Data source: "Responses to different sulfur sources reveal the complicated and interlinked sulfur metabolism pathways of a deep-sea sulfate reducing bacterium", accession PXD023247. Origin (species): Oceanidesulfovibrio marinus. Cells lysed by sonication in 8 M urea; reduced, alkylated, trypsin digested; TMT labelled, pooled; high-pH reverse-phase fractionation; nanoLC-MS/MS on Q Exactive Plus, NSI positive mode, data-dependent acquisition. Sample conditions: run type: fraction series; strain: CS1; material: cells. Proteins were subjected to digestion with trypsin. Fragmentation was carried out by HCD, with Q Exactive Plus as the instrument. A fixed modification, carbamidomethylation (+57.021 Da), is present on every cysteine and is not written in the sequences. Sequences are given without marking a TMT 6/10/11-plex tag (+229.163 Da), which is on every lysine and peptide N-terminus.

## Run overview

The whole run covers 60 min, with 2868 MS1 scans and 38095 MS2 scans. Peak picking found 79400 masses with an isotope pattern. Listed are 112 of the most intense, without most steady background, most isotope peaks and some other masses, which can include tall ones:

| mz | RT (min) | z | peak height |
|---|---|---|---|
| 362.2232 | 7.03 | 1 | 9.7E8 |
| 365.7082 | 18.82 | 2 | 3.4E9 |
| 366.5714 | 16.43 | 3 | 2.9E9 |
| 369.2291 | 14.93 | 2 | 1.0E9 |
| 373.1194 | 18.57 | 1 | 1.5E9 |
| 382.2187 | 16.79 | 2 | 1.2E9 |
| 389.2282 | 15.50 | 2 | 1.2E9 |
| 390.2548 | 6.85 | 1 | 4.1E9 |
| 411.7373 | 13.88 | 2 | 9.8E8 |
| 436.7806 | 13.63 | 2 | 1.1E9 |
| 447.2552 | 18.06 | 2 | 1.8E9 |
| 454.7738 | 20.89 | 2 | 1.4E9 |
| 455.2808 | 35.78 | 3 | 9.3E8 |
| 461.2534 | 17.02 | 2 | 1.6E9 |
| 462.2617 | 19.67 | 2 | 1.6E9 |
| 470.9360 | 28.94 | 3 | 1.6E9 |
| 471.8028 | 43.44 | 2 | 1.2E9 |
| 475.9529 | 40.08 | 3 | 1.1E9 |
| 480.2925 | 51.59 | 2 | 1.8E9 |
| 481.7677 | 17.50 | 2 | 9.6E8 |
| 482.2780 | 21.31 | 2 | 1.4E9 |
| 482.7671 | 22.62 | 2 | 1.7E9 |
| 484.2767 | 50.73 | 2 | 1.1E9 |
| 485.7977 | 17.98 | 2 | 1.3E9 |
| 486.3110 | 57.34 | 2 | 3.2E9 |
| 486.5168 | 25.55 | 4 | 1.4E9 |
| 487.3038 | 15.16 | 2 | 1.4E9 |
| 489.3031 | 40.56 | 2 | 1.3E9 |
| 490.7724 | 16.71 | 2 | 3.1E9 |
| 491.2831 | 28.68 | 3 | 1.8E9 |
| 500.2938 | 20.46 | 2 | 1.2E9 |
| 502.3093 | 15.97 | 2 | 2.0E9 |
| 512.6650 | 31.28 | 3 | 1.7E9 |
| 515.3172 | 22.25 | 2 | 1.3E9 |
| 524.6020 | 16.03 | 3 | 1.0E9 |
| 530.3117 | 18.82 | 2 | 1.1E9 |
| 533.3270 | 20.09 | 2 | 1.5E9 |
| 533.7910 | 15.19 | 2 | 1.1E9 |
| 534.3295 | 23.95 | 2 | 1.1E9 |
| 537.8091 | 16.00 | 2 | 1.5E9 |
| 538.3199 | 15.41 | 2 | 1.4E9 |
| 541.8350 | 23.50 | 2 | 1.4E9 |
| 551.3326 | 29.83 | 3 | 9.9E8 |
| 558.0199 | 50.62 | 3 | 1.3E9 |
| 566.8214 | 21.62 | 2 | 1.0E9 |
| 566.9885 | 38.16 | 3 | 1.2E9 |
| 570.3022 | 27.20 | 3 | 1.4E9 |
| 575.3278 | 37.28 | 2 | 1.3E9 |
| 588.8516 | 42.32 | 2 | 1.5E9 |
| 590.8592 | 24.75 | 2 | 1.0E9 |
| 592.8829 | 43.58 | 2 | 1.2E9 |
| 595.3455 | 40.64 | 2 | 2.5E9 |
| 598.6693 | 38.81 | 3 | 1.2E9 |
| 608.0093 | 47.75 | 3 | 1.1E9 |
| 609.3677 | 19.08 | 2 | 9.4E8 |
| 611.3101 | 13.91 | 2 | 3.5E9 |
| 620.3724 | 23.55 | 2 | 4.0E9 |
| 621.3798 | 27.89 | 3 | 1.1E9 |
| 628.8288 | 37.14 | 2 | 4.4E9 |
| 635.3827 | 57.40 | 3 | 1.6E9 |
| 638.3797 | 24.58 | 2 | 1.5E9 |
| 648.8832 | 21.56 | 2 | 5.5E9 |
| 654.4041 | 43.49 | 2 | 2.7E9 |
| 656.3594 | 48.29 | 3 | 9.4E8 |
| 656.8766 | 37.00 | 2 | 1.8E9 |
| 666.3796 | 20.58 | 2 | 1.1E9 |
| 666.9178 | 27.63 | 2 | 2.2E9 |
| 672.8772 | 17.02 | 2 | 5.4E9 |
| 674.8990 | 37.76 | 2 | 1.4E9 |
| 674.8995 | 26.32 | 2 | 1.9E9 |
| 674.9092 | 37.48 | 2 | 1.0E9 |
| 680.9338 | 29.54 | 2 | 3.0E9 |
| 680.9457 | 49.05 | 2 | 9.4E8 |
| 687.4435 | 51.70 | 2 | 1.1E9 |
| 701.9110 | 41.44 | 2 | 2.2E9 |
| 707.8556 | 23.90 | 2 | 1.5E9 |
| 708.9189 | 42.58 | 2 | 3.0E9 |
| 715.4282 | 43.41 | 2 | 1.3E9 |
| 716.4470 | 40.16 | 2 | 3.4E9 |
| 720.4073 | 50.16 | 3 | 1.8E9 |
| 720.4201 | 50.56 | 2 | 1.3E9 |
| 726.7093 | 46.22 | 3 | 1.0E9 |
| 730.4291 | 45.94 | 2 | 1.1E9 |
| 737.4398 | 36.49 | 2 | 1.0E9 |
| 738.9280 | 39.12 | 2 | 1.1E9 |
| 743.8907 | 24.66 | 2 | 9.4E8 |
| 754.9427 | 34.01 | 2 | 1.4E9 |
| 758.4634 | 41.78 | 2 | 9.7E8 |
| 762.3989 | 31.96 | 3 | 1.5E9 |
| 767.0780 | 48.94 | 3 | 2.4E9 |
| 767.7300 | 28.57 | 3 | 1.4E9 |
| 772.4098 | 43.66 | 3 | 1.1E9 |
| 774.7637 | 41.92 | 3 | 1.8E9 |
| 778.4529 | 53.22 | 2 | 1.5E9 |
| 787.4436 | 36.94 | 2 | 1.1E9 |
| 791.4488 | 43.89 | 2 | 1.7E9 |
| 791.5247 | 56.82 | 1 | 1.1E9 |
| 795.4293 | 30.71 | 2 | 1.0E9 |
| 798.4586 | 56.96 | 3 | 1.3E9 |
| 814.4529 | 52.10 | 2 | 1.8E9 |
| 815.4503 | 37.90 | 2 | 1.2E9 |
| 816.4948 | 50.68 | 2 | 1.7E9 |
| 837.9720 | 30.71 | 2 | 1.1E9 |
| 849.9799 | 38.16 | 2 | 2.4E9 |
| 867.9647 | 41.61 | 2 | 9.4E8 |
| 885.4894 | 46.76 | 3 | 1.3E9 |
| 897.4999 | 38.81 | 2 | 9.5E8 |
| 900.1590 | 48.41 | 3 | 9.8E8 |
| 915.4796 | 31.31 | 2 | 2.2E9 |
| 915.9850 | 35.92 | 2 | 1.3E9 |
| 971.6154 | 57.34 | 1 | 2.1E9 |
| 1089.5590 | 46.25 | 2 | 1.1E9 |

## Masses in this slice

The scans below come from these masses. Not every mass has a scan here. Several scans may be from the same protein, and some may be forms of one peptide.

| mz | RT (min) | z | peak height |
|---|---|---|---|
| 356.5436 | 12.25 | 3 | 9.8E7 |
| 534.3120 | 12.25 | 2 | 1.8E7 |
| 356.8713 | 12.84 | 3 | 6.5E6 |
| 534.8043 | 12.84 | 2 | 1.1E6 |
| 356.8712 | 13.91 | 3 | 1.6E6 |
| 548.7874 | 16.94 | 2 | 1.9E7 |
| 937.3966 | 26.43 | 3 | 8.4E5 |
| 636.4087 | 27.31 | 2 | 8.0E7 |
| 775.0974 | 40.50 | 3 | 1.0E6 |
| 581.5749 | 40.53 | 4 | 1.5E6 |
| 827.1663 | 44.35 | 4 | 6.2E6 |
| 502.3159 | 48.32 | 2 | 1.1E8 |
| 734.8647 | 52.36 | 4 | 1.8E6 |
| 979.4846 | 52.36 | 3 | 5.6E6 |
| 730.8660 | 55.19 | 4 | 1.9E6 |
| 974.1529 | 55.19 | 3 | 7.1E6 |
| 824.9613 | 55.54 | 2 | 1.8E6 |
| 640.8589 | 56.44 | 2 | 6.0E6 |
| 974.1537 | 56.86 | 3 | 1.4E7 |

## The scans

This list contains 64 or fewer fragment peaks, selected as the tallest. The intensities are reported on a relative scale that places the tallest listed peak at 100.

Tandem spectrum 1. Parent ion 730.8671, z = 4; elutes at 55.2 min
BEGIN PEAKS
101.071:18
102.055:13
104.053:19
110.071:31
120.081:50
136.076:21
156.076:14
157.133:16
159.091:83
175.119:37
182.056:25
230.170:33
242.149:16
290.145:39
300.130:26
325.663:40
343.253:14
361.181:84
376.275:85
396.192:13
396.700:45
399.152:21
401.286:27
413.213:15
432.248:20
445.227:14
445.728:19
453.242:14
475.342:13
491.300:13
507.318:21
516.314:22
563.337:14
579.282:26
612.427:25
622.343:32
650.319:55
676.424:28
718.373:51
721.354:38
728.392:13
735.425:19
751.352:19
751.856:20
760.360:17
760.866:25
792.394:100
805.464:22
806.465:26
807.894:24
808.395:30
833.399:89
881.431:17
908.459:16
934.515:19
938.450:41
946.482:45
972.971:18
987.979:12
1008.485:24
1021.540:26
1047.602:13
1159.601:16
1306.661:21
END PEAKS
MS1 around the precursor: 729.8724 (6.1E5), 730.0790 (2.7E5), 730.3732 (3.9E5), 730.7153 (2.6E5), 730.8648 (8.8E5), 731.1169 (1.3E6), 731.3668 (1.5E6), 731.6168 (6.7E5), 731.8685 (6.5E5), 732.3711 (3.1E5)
Sequences that fit: {"AMM[Oxidation]AAALADGESHLFNVLDSDDLIR": "probable"}
Source protein: 3-phosphoshikimate 1-carboxyvinyltransferase (aroA, A0ABX6NGV2)
What each peak is: 792.394 -> b6, 833.399 -> y7, 650.319 -> b4, 718.373 -> y6, 120.081 -> imm(F), 946.482 -> y8, 938.450 -> b16++, 721.354 -> b5, 175.119 -> y1, 230.170 -> tag ion, 110.071 -> imm(H), 808.395 -> b14++ M+1, 401.286 -> y3, 579.282 -> b3, 807.894 -> b14++, 1008.485 -> y18++, 516.314 -> y4, 1306.661 -> y11, 751.856 -> b13++ M+1, 432.248 -> b2, 751.352 -> b13++, 104.053 -> imm(M), 972.971 -> y17++, 881.431 -> b15++, 1159.601 -> y10, 102.055 -> imm(E), 728.392 -> b6-CH4SO, 987.979 -> b17++

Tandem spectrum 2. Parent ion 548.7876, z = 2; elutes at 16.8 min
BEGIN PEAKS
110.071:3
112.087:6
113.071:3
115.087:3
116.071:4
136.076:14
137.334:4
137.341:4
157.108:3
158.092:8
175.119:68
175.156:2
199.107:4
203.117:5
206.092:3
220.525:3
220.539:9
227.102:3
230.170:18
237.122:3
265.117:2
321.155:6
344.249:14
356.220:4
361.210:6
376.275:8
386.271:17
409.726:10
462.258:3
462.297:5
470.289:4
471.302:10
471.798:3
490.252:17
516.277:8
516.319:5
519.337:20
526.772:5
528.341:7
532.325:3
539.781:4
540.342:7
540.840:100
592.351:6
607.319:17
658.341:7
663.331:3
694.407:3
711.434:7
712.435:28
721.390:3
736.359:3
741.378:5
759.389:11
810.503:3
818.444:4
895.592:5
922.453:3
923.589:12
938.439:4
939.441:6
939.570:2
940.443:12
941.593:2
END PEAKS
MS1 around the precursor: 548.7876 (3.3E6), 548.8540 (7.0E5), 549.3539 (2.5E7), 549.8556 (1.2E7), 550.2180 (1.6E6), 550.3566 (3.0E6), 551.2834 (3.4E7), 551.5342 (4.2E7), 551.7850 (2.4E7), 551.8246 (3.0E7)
Sequences that fit: {"MEPATYR": "confident"}
Source protein: 3-phosphoshikimate 1-carboxyvinyltransferase (aroA, A0ABX6NGV2)
What each peak is: 175.119 -> y1, 230.170 -> tag ion, 490.252 -> b2, 607.319 -> y5, 136.076 -> imm(Y), 759.389 -> b5, 158.092 -> y1-NH3, 658.341 -> b4, 361.210 -> b1, 321.155 -> y2-NH3, 112.087 -> imm(R-NH3), 741.378 -> b5-H2O, 539.781 -> parent-H2O++, 462.258 -> a2, 736.359 -> y6, 157.108 -> y1-H2O, 922.453 -> b6

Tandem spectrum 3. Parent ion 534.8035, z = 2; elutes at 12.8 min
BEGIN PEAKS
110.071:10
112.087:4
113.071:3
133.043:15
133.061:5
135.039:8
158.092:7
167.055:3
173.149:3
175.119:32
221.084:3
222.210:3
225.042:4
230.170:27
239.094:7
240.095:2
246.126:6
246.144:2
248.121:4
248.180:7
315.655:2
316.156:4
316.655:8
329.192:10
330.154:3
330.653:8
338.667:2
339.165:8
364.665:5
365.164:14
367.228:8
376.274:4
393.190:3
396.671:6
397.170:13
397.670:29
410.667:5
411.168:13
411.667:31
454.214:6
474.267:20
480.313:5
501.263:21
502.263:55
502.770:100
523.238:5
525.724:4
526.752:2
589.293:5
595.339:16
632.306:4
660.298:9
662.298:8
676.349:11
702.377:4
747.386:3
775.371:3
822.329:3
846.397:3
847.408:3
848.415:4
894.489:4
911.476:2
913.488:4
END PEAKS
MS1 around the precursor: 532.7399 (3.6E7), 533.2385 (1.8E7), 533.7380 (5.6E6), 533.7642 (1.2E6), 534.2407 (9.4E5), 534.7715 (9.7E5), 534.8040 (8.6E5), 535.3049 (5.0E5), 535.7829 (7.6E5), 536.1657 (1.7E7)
Sequences that fit: {"HLN[Deamidated]GIER": "probable"}
Source protein: 3-phosphoshikimate 1-carboxyvinyltransferase (aroA, A0ABX6NGV2)
What each peak is: 175.119 -> y1, 230.170 -> tag ion, 474.267 -> y4, 595.339 -> b3, 110.071 -> imm(H), 367.228 -> b1, 158.092 -> y1-NH3, 589.293 -> y5, 480.313 -> b2, 112.087 -> imm(R-NH3), 702.377 -> y6, 894.489 -> b6

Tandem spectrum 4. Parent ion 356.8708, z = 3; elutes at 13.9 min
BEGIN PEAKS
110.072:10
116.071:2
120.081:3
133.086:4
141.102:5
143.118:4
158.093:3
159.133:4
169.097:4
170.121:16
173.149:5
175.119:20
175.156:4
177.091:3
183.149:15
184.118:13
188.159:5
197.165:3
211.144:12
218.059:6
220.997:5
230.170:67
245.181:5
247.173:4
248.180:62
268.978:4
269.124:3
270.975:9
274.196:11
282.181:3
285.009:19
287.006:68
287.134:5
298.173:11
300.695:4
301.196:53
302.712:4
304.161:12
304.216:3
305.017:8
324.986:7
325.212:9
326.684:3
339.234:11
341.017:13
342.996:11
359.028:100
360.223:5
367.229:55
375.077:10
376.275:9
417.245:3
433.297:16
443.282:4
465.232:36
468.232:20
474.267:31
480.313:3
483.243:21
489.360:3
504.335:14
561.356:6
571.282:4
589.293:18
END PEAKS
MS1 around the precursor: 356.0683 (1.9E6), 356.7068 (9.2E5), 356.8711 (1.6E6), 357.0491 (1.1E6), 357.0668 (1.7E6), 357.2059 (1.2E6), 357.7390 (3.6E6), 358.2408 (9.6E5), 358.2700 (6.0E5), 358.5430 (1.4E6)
Same neutral mass as scan 3, in a different charge state. The peaks in common include that scan's b1, b2, y1, y4 and y5.
Sequences that fit: {"HLN[Deamidated]GIER": "confident"}
Source protein: 3-phosphoshikimate 1-carboxyvinyltransferase (aroA, A0ABX6NGV2)
What each peak is: 230.170 -> tag ion, 367.229 -> b1, 474.267 -> y4, 175.119 -> y1, 589.293 -> y5, 184.118 -> b1++, 304.161 -> y2, 298.173 -> b3++, 339.234 -> a1, 110.072 -> imm(H), 287.134 -> y2-NH3, 571.282 -> y5-H2O, 158.093 -> y1-NH3, 480.313 -> b2, 417.245 -> y3, 326.684 -> b4++

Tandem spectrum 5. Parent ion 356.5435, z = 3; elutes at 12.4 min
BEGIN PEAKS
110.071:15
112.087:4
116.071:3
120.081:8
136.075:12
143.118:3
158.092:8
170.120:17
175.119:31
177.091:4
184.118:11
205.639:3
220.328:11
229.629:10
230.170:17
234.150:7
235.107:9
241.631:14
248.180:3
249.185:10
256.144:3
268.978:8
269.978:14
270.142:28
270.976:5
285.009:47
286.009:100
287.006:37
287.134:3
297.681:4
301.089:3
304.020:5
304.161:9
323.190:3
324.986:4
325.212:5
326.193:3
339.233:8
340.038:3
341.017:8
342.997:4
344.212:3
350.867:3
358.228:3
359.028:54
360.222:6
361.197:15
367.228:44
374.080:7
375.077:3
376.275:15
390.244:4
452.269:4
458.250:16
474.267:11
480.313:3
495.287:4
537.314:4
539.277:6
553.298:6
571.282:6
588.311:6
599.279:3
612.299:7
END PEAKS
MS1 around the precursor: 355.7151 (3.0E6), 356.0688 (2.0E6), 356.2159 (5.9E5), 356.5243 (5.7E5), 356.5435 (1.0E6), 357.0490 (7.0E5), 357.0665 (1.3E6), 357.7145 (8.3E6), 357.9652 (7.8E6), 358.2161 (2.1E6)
Against scan 4, this peptide measures about 0.98 Da lighter. The peaks in common include that scan's b1, b1++, b2, y1, y2 and y4. Shifted by that mass, divided by the ion's charge: that scan's b3++ to 297.681, b4++ to 326.193, y5 to 588.311.
Sequences that fit: {"HLNGIER": "confident"}
Source protein: 3-phosphoshikimate 1-carboxyvinyltransferase (aroA, A0ABX6NGV2)
What each peak is: 367.228 -> b1, 175.119 -> y1, 230.170 -> tag ion, 110.071 -> imm(H), 184.118 -> b1++, 474.267 -> y4, 304.161 -> y2, 158.092 -> y1-NH3, 339.233 -> a1, 588.311 -> y5, 571.282 -> y5-NH3, 297.681 -> b3++, 112.087 -> imm(R-NH3), 287.134 -> y2-NH3, 480.313 -> b2, 326.193 -> b4++, 350.867 -> parent-NH3+++

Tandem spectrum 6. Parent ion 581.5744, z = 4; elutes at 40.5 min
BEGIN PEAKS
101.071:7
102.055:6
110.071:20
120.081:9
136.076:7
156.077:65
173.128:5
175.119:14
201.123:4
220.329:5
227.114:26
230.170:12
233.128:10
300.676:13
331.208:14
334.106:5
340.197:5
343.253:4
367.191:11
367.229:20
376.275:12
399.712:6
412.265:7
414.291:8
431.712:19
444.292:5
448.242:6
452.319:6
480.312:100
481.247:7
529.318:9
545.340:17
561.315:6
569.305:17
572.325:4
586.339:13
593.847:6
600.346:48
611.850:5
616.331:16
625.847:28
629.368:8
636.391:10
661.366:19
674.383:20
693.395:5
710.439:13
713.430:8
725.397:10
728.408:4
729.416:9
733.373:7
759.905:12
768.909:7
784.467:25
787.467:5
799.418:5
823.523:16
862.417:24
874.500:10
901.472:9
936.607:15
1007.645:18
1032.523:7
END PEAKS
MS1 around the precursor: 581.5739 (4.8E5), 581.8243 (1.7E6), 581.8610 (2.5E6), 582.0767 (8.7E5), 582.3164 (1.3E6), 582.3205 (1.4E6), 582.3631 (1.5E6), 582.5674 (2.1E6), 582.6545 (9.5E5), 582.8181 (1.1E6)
Sequences that fit: {"M[Oxidation]HERPIGALAQSLETLGVR": "confident"}
Source protein: 3-phosphoshikimate 1-carboxyvinyltransferase (aroA, A0ABX6NGV2)
What each peak is: 625.847 -> b9++, 674.383 -> y6, 110.071 -> imm(H), 661.366 -> b10++, 569.305 -> b8++, 545.340 -> y5, 331.208 -> y3, 175.119 -> y1, 759.905 -> b12-H2O++, 230.170 -> tag ion, 725.397 -> b11++, 874.500 -> y8, 629.368 -> y12++, 101.071 -> imm(Q), 768.909 -> b12++, 593.847 -> y11++, 102.055 -> imm(E), 444.292 -> y4, 787.467 -> y7
Likely interfering peptide: DAIGM[Oxidation]EVALPLTNR/3 at m/z 582.32, with 529.318 -> b3, 586.339 -> b4, 600.346 -> y5, 713.430 -> y6, 733.373 -> b5, 784.467 -> y7, 862.417 -> b6, 1032.523 -> b8

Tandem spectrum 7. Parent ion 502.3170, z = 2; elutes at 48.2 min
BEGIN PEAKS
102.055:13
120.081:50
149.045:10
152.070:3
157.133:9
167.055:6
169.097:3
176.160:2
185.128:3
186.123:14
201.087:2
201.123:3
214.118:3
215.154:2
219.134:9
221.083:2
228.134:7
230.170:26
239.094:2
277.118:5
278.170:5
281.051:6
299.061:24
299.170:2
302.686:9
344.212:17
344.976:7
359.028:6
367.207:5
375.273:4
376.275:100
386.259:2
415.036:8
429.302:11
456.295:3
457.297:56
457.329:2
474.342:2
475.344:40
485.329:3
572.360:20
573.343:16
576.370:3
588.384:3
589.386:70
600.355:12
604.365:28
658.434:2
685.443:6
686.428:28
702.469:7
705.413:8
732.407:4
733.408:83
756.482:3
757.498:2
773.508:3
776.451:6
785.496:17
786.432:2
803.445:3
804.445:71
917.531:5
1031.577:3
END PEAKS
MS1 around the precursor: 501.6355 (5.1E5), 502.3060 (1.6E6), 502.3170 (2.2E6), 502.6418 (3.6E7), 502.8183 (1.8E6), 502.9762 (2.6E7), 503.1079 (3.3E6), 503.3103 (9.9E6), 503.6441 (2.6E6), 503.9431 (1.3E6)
Sequences that fit: unknown
Some peaks fit a peptide that may have been co-isolated: NIFEAINVK/3 at m/z 502.64, with 376.275 -> y1, 457.297 -> b2, 475.344 -> y2, 589.386 -> y3, 604.365 -> b3, 702.469 -> y4, 733.408 -> b4, 773.508 -> y5, 804.445 -> b5, 917.531 -> b6, 1031.577 -> b7

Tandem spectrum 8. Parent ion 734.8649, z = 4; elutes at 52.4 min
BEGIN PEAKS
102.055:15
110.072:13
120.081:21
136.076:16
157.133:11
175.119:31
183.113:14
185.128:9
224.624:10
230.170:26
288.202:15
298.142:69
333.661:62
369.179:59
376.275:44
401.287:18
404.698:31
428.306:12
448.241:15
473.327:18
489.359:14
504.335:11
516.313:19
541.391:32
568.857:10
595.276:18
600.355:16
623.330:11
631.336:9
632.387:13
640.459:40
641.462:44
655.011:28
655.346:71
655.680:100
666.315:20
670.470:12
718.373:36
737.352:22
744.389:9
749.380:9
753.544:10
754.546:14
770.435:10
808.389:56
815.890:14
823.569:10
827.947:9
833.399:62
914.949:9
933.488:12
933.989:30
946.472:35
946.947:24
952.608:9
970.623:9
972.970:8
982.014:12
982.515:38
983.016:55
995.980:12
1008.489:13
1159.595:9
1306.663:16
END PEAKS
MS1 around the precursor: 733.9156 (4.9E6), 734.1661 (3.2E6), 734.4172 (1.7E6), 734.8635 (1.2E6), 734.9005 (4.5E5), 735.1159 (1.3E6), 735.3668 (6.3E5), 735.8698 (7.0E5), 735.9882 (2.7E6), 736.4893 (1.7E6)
Relative to scan 1, the neutral mass is about 15.99 Da heavier. The peaks in common include scan 1's y3, y4, y6, y7, y10, y11, y17++ and y18++. Shifted by that mass: that scan's b2 to 448.241, b3 to 595.276, b4 to 666.315, b5 to 737.352, b6 to 808.389.
Sequences that fit: {"AM[Oxidation]M[Oxidation]AAALADGESHLFNVLDSDDLIR": "confident"}
Source protein: 3-phosphoshikimate 1-carboxyvinyltransferase (aroA, A0ABX6NGV2)
What each peak is: 833.399 -> y7, 808.389 -> b6, 718.373 -> y6, 175.119 -> y1, 230.170 -> tag ion, 737.352 -> b5, 120.081 -> imm(F), 666.315 -> b4, 516.313 -> y4, 595.276 -> b3, 401.287 -> y3, 1306.663 -> y11, 448.241 -> b2, 102.055 -> imm(E), 288.202 -> y2, 815.890 -> b14++, 110.072 -> imm(H), 1008.489 -> y18++, 995.980 -> b17++, 1159.595 -> y10, 631.336 -> y5, 744.389 -> b6-CH4SO, 972.970 -> y17++

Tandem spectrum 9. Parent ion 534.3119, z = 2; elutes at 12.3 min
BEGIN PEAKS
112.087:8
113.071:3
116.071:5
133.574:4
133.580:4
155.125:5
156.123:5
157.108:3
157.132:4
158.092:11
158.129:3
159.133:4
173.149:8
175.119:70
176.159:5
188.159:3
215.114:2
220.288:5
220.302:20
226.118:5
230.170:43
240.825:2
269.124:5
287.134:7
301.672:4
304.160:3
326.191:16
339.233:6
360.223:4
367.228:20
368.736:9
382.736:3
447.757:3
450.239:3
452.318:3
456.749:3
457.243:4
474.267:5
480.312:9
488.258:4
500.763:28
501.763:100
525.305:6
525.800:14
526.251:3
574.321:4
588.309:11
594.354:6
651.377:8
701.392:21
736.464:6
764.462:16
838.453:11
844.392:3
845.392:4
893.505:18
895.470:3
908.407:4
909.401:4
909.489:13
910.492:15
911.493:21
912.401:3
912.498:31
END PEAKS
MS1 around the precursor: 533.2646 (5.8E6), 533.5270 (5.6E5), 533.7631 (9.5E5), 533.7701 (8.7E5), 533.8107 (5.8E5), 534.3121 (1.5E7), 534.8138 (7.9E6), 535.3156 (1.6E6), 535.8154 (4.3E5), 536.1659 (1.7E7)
Same neutral mass as scan 5, in a different charge state and at about the same time. Recurring here: that scan's b1, b2, b4++, y1, y2, y4 and y5.
Sequences that fit: {"HLNGIER": "confident"}
Source protein: 3-phosphoshikimate 1-carboxyvinyltransferase (aroA, A0ABX6NGV2)
What each peak is: 175.119 -> y1, 230.170 -> tag ion, 701.392 -> y6, 367.228 -> b1, 893.505 -> b6, 764.462 -> b5, 326.191 -> b4++, 525.800 -> parent-NH3++, 158.092 -> y1-NH3, 588.309 -> y5, 480.312 -> b2, 651.377 -> b4, 112.087 -> imm(R-NH3), 287.134 -> y2-NH3, 339.233 -> a1, 525.305 -> parent-H2O++, 736.464 -> a5, 594.354 -> b3, 474.267 -> y4, 457.243 -> y4-NH3, 157.108 -> y1-H2O, 382.736 -> b5++, 304.160 -> y2, 452.318 -> a2

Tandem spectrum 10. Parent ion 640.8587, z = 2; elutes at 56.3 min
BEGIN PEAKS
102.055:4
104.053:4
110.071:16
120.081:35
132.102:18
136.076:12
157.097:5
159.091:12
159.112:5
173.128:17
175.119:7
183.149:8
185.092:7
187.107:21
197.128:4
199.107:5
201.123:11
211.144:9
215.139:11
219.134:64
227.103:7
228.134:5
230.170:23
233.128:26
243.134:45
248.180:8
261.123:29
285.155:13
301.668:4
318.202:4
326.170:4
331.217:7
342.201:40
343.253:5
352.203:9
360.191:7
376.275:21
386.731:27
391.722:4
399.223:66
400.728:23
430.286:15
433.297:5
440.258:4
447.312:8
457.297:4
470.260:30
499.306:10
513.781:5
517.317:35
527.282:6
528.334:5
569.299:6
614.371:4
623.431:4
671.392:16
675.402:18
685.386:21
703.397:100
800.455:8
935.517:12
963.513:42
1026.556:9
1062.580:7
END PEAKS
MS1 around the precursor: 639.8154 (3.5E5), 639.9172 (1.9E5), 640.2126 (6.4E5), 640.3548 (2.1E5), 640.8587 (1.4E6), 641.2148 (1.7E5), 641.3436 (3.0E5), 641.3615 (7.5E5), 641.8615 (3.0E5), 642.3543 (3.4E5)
Sequences that fit: {"TVSWPYVSL": "confident"}
Source protein: 3-phosphoshikimate 1-carboxyvinyltransferase (aroA, A0ABX6NGV2)
What each peak is: 703.397 -> b4, 219.134 -> y2, 963.513 -> b6, 517.317 -> b3, 230.170 -> tag ion, 685.386 -> b4-H2O, 675.402 -> a4, 132.102 -> y1, 430.286 -> b2, 159.091 -> imm(W), 935.517 -> a6, 136.076 -> imm(Y), 201.123 -> y2-H2O, 499.306 -> b3-H2O, 800.455 -> b5, 331.217 -> b1, 360.191 -> int PYV, 1062.580 -> b7, 318.202 -> y3

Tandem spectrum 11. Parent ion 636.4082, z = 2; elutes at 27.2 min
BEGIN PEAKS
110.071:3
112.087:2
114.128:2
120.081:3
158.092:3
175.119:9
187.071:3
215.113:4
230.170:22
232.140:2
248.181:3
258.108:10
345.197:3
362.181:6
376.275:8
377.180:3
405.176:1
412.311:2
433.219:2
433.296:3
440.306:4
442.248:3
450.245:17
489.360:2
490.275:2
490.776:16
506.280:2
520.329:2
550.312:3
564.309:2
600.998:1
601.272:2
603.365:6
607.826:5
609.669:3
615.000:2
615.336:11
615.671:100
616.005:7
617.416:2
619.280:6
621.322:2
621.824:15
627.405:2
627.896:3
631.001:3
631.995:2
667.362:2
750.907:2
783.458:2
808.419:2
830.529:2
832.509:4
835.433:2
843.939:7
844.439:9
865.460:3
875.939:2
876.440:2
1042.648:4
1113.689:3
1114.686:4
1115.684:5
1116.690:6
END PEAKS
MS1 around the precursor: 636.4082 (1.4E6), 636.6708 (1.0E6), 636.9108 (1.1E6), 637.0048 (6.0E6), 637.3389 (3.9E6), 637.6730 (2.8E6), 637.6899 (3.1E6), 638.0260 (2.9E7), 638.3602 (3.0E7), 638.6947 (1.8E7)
Sequences that fit: {"PISQQLK": "possible"}
Source protein: 3-phosphoshikimate 1-carboxyvinyltransferase (aroA, A0ABX6NGV2), if the peptide is right
What each peak is: 230.170 -> tag ion, 376.275 -> y1, 832.509 -> y5, 440.306 -> b2, 627.896 -> parent-NH3++, 489.360 -> y2, 617.416 -> y3, 783.458 -> b5, 627.405 -> parent-H2O++, 412.311 -> a2

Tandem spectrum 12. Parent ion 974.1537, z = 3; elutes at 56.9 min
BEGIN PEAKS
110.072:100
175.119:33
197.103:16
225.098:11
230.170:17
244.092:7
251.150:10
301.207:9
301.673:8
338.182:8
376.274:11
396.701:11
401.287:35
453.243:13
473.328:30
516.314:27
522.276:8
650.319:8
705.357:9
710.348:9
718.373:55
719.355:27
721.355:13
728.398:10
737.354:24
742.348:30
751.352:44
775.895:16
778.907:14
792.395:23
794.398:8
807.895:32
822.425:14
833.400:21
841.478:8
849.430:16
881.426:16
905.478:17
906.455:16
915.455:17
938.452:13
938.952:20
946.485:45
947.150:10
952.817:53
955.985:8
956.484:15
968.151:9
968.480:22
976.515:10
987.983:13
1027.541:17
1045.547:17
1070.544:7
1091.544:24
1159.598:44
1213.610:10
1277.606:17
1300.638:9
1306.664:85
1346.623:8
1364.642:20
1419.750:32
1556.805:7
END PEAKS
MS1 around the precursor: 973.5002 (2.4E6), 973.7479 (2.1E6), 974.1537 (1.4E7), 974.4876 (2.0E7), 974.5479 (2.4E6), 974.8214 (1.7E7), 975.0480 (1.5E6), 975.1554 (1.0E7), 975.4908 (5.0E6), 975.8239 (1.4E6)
The same neutral mass as scan 1, at another charge, but 2 min later. Recurring here: that scan's y1, y3, y4, y6, y7, y8, y10 and y11.
Sequences that fit: {"AMM[Oxidation]AAALADGESHLFNVLDSDDLIR": "possible", "AM[Oxidation]MAAALADGESHLFNVLDSDDLIR": "possible"}
Same sequence; the site is what is uncertain.
Source protein: 3-phosphoshikimate 1-carboxyvinyltransferase (aroA, A0ABX6NGV2)
What each peak is for the leading candidate: 110.072 -> imm(H), 1306.664 -> y11, 718.373 -> y6, 952.817 -> parent-CH4SO+++, 946.485 -> y8, 751.352 -> b13++, 1159.598 -> y10, 401.287 -> y3, 175.119 -> y1, 807.895 -> b14++, 1419.750 -> y12, 742.348 -> b13-H2O++, 516.314 -> y4, 1091.544 -> b9, 792.395 -> b6, 968.480 -> parent-NH3+++, 833.400 -> y7, 938.952 -> b16++ M+1, 1364.642 -> b12, 1027.541 -> y9-H2O, 905.478 -> b7, 1277.606 -> b11, 1045.547 -> y9, 230.170 -> tag ion, 915.455 -> y16++, 881.426 -> b15++, 906.455 -> y16-H2O++, 197.103 -> int SH-CO, 778.907 -> y13++, 822.425 -> y14++, 938.452 -> b16++, 721.355 -> b5, 987.983 -> b17++, 225.098 -> int SH, 251.150 -> int HL, 728.398 -> b6-CH4SO, 976.515 -> b8, 1213.610 -> b11-CH4SO, 968.151 -> parent-H2O+++, 301.207 -> b1, 1300.638 -> b12-CH4SO, 338.182 -> int SHL, 1346.623 -> b12-H2O, 650.319 -> b4, 841.478 -> b7-CH4SO, 1556.805 -> y13, 244.092 -> int ADG

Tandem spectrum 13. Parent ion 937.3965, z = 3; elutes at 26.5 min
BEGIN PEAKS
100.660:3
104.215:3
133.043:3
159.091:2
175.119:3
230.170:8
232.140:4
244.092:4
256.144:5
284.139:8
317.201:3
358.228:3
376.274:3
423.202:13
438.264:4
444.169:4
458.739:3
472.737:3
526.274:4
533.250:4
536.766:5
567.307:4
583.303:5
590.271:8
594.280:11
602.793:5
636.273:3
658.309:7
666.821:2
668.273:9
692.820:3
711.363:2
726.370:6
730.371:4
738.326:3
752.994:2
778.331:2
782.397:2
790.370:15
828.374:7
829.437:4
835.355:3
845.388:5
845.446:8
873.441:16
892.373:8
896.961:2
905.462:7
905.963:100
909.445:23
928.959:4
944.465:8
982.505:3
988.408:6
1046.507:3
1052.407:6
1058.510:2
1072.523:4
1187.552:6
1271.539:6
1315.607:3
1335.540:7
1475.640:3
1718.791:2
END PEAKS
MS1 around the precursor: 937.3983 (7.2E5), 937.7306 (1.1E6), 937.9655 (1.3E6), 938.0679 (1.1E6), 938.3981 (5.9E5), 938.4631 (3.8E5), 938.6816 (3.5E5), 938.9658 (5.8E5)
Sequences that fit: {"AHEYDVQDQCPWCGGGMGPGM[Oxidation]GR": "confident"}
Source protein: Periplasmic heavy metal sensor (E8L03_15855, A0ABX6NJK9)
What each peak is: 423.202 -> b5++, 594.280 -> b8++, 668.273 -> y13++, 230.170 -> tag ion, 944.465 -> b6, 892.373 -> y10, 590.271 -> y6, 1335.540 -> y13, 658.309 -> b9++, 828.374 -> y10-CH4SO, 1052.407 -> y11, 1271.539 -> y13-CH4SO, 1187.552 -> b8, 988.408 -> b14++, 536.766 -> b7++, 567.307 -> b3, 444.169 -> int CPW, 232.140 -> y2, 730.371 -> b4, 533.250 -> y5, 438.264 -> b2, 1072.523 -> b7, 526.274 -> y6-CH4SO, 738.326 -> b10++, 133.043 -> imm(C(cam)), 175.119 -> y1, 1475.640 -> b10, 636.273 -> y13-CH4SO++, 1315.607 -> b9, 835.355 -> y9, 472.737 -> b6++, 159.091 -> imm(W), 778.331 -> y8

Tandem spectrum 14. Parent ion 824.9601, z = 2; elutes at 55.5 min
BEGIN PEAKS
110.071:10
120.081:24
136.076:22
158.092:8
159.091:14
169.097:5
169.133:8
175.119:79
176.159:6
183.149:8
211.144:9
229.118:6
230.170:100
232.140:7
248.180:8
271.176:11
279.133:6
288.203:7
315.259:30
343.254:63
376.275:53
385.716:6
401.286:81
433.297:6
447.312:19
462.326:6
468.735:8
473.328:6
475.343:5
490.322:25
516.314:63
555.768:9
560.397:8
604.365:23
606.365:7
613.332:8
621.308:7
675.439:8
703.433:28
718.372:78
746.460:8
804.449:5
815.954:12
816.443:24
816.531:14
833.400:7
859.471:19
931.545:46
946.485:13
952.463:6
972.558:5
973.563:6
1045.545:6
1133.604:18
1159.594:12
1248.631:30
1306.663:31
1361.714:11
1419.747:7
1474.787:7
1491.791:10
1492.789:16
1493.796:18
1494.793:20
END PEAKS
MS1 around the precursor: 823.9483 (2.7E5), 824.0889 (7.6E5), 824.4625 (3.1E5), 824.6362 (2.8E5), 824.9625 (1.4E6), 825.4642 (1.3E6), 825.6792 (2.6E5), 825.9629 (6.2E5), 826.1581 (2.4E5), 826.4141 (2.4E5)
Against scan 1, this peptide measures about 1271.53 Da lighter. Recurring here: that scan's y1, y3, y4, y6, y7, y8, y10 and y11.
Sequences that fit: {"LFNVLDSDDLIR": "confident"}
Source protein: 3-phosphoshikimate 1-carboxyvinyltransferase (aroA, A0ABX6NGV2)
What each peak is: 230.170 -> tag ion, 401.286 -> y3, 175.119 -> y1, 718.372 -> y6, 516.314 -> y4, 343.254 -> b1, 931.545 -> b6, 1306.663 -> y11, 1248.631 -> b9, 315.259 -> a1, 703.433 -> b4, 490.322 -> b2, 120.081 -> imm(F), 816.443 -> parent-NH3++, 604.365 -> b3, 1133.604 -> b8, 946.485 -> y8, 815.954 -> parent-H2O++, 1159.594 -> y10, 1361.714 -> b10, 271.176 -> y2-NH3, 613.332 -> y5-H2O, 675.439 -> a4, 158.092 -> y1-NH3, 833.400 -> y7, 1474.787 -> b11, 288.203 -> y2, 1045.545 -> y9, 229.118 -> int LD, 462.326 -> a2

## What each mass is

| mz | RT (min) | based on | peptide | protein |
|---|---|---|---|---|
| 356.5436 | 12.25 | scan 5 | HLNGIER | aroA |
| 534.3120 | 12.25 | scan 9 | HLNGIER | aroA |
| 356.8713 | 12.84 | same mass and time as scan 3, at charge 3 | HLN[Deamidated]GIER | aroA |
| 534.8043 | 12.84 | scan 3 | HLN[Deamidated]GIER | aroA |
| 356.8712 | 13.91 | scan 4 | HLN[Deamidated]GIER | aroA |
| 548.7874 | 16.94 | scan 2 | MEPATYR | aroA |
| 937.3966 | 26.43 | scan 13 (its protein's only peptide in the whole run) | AHEYDVQDQCPWCGGGMGPGM[Oxidation]GR | Periplasmic heavy metal sensor (A0ABX6NJK9) (rests on one peptide) |
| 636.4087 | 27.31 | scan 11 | PISQQLK (only a guess) | aroA, if the peptide is right |
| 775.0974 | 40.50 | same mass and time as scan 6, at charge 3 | M[Oxidation]HERPIGALAQSLETLGVR | aroA |
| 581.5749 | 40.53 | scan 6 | M[Oxidation]HERPIGALAQSLETLGVR | aroA |
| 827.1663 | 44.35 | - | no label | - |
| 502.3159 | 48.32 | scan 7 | no label | - |
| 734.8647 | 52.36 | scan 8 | AM[Oxidation]M[Oxidation]AAALADGESHLFNVLDSDDLIR | aroA |
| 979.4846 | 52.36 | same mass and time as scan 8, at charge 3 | AM[Oxidation]M[Oxidation]AAALADGESHLFNVLDSDDLIR | aroA |
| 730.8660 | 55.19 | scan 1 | AMM[Oxidation]AAALADGESHLFNVLDSDDLIR | aroA |
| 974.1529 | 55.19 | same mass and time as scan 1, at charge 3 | AMM[Oxidation]AAALADGESHLFNVLDSDDLIR | aroA |
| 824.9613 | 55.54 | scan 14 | LFNVLDSDDLIR | aroA |
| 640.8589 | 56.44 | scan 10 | TVSWPYVSL | aroA |
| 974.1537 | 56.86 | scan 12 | AMM[Oxidation]AAALADGESHLFNVLDSDDLIR (site uncertain) | aroA |

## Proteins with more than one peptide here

- Scans 1, 2, 3, 4, 5, 6, 8, 9, 10, 12 and 14: 6 peptides of 3-phosphoshikimate 1-carboxyvinyltransferase (aroA, A0ABX6NGV2). These scans cover residues 22-46, 121-139, 197-205, 248-254 and 321-327 of its 455 residues. Scan 11 may belong here too.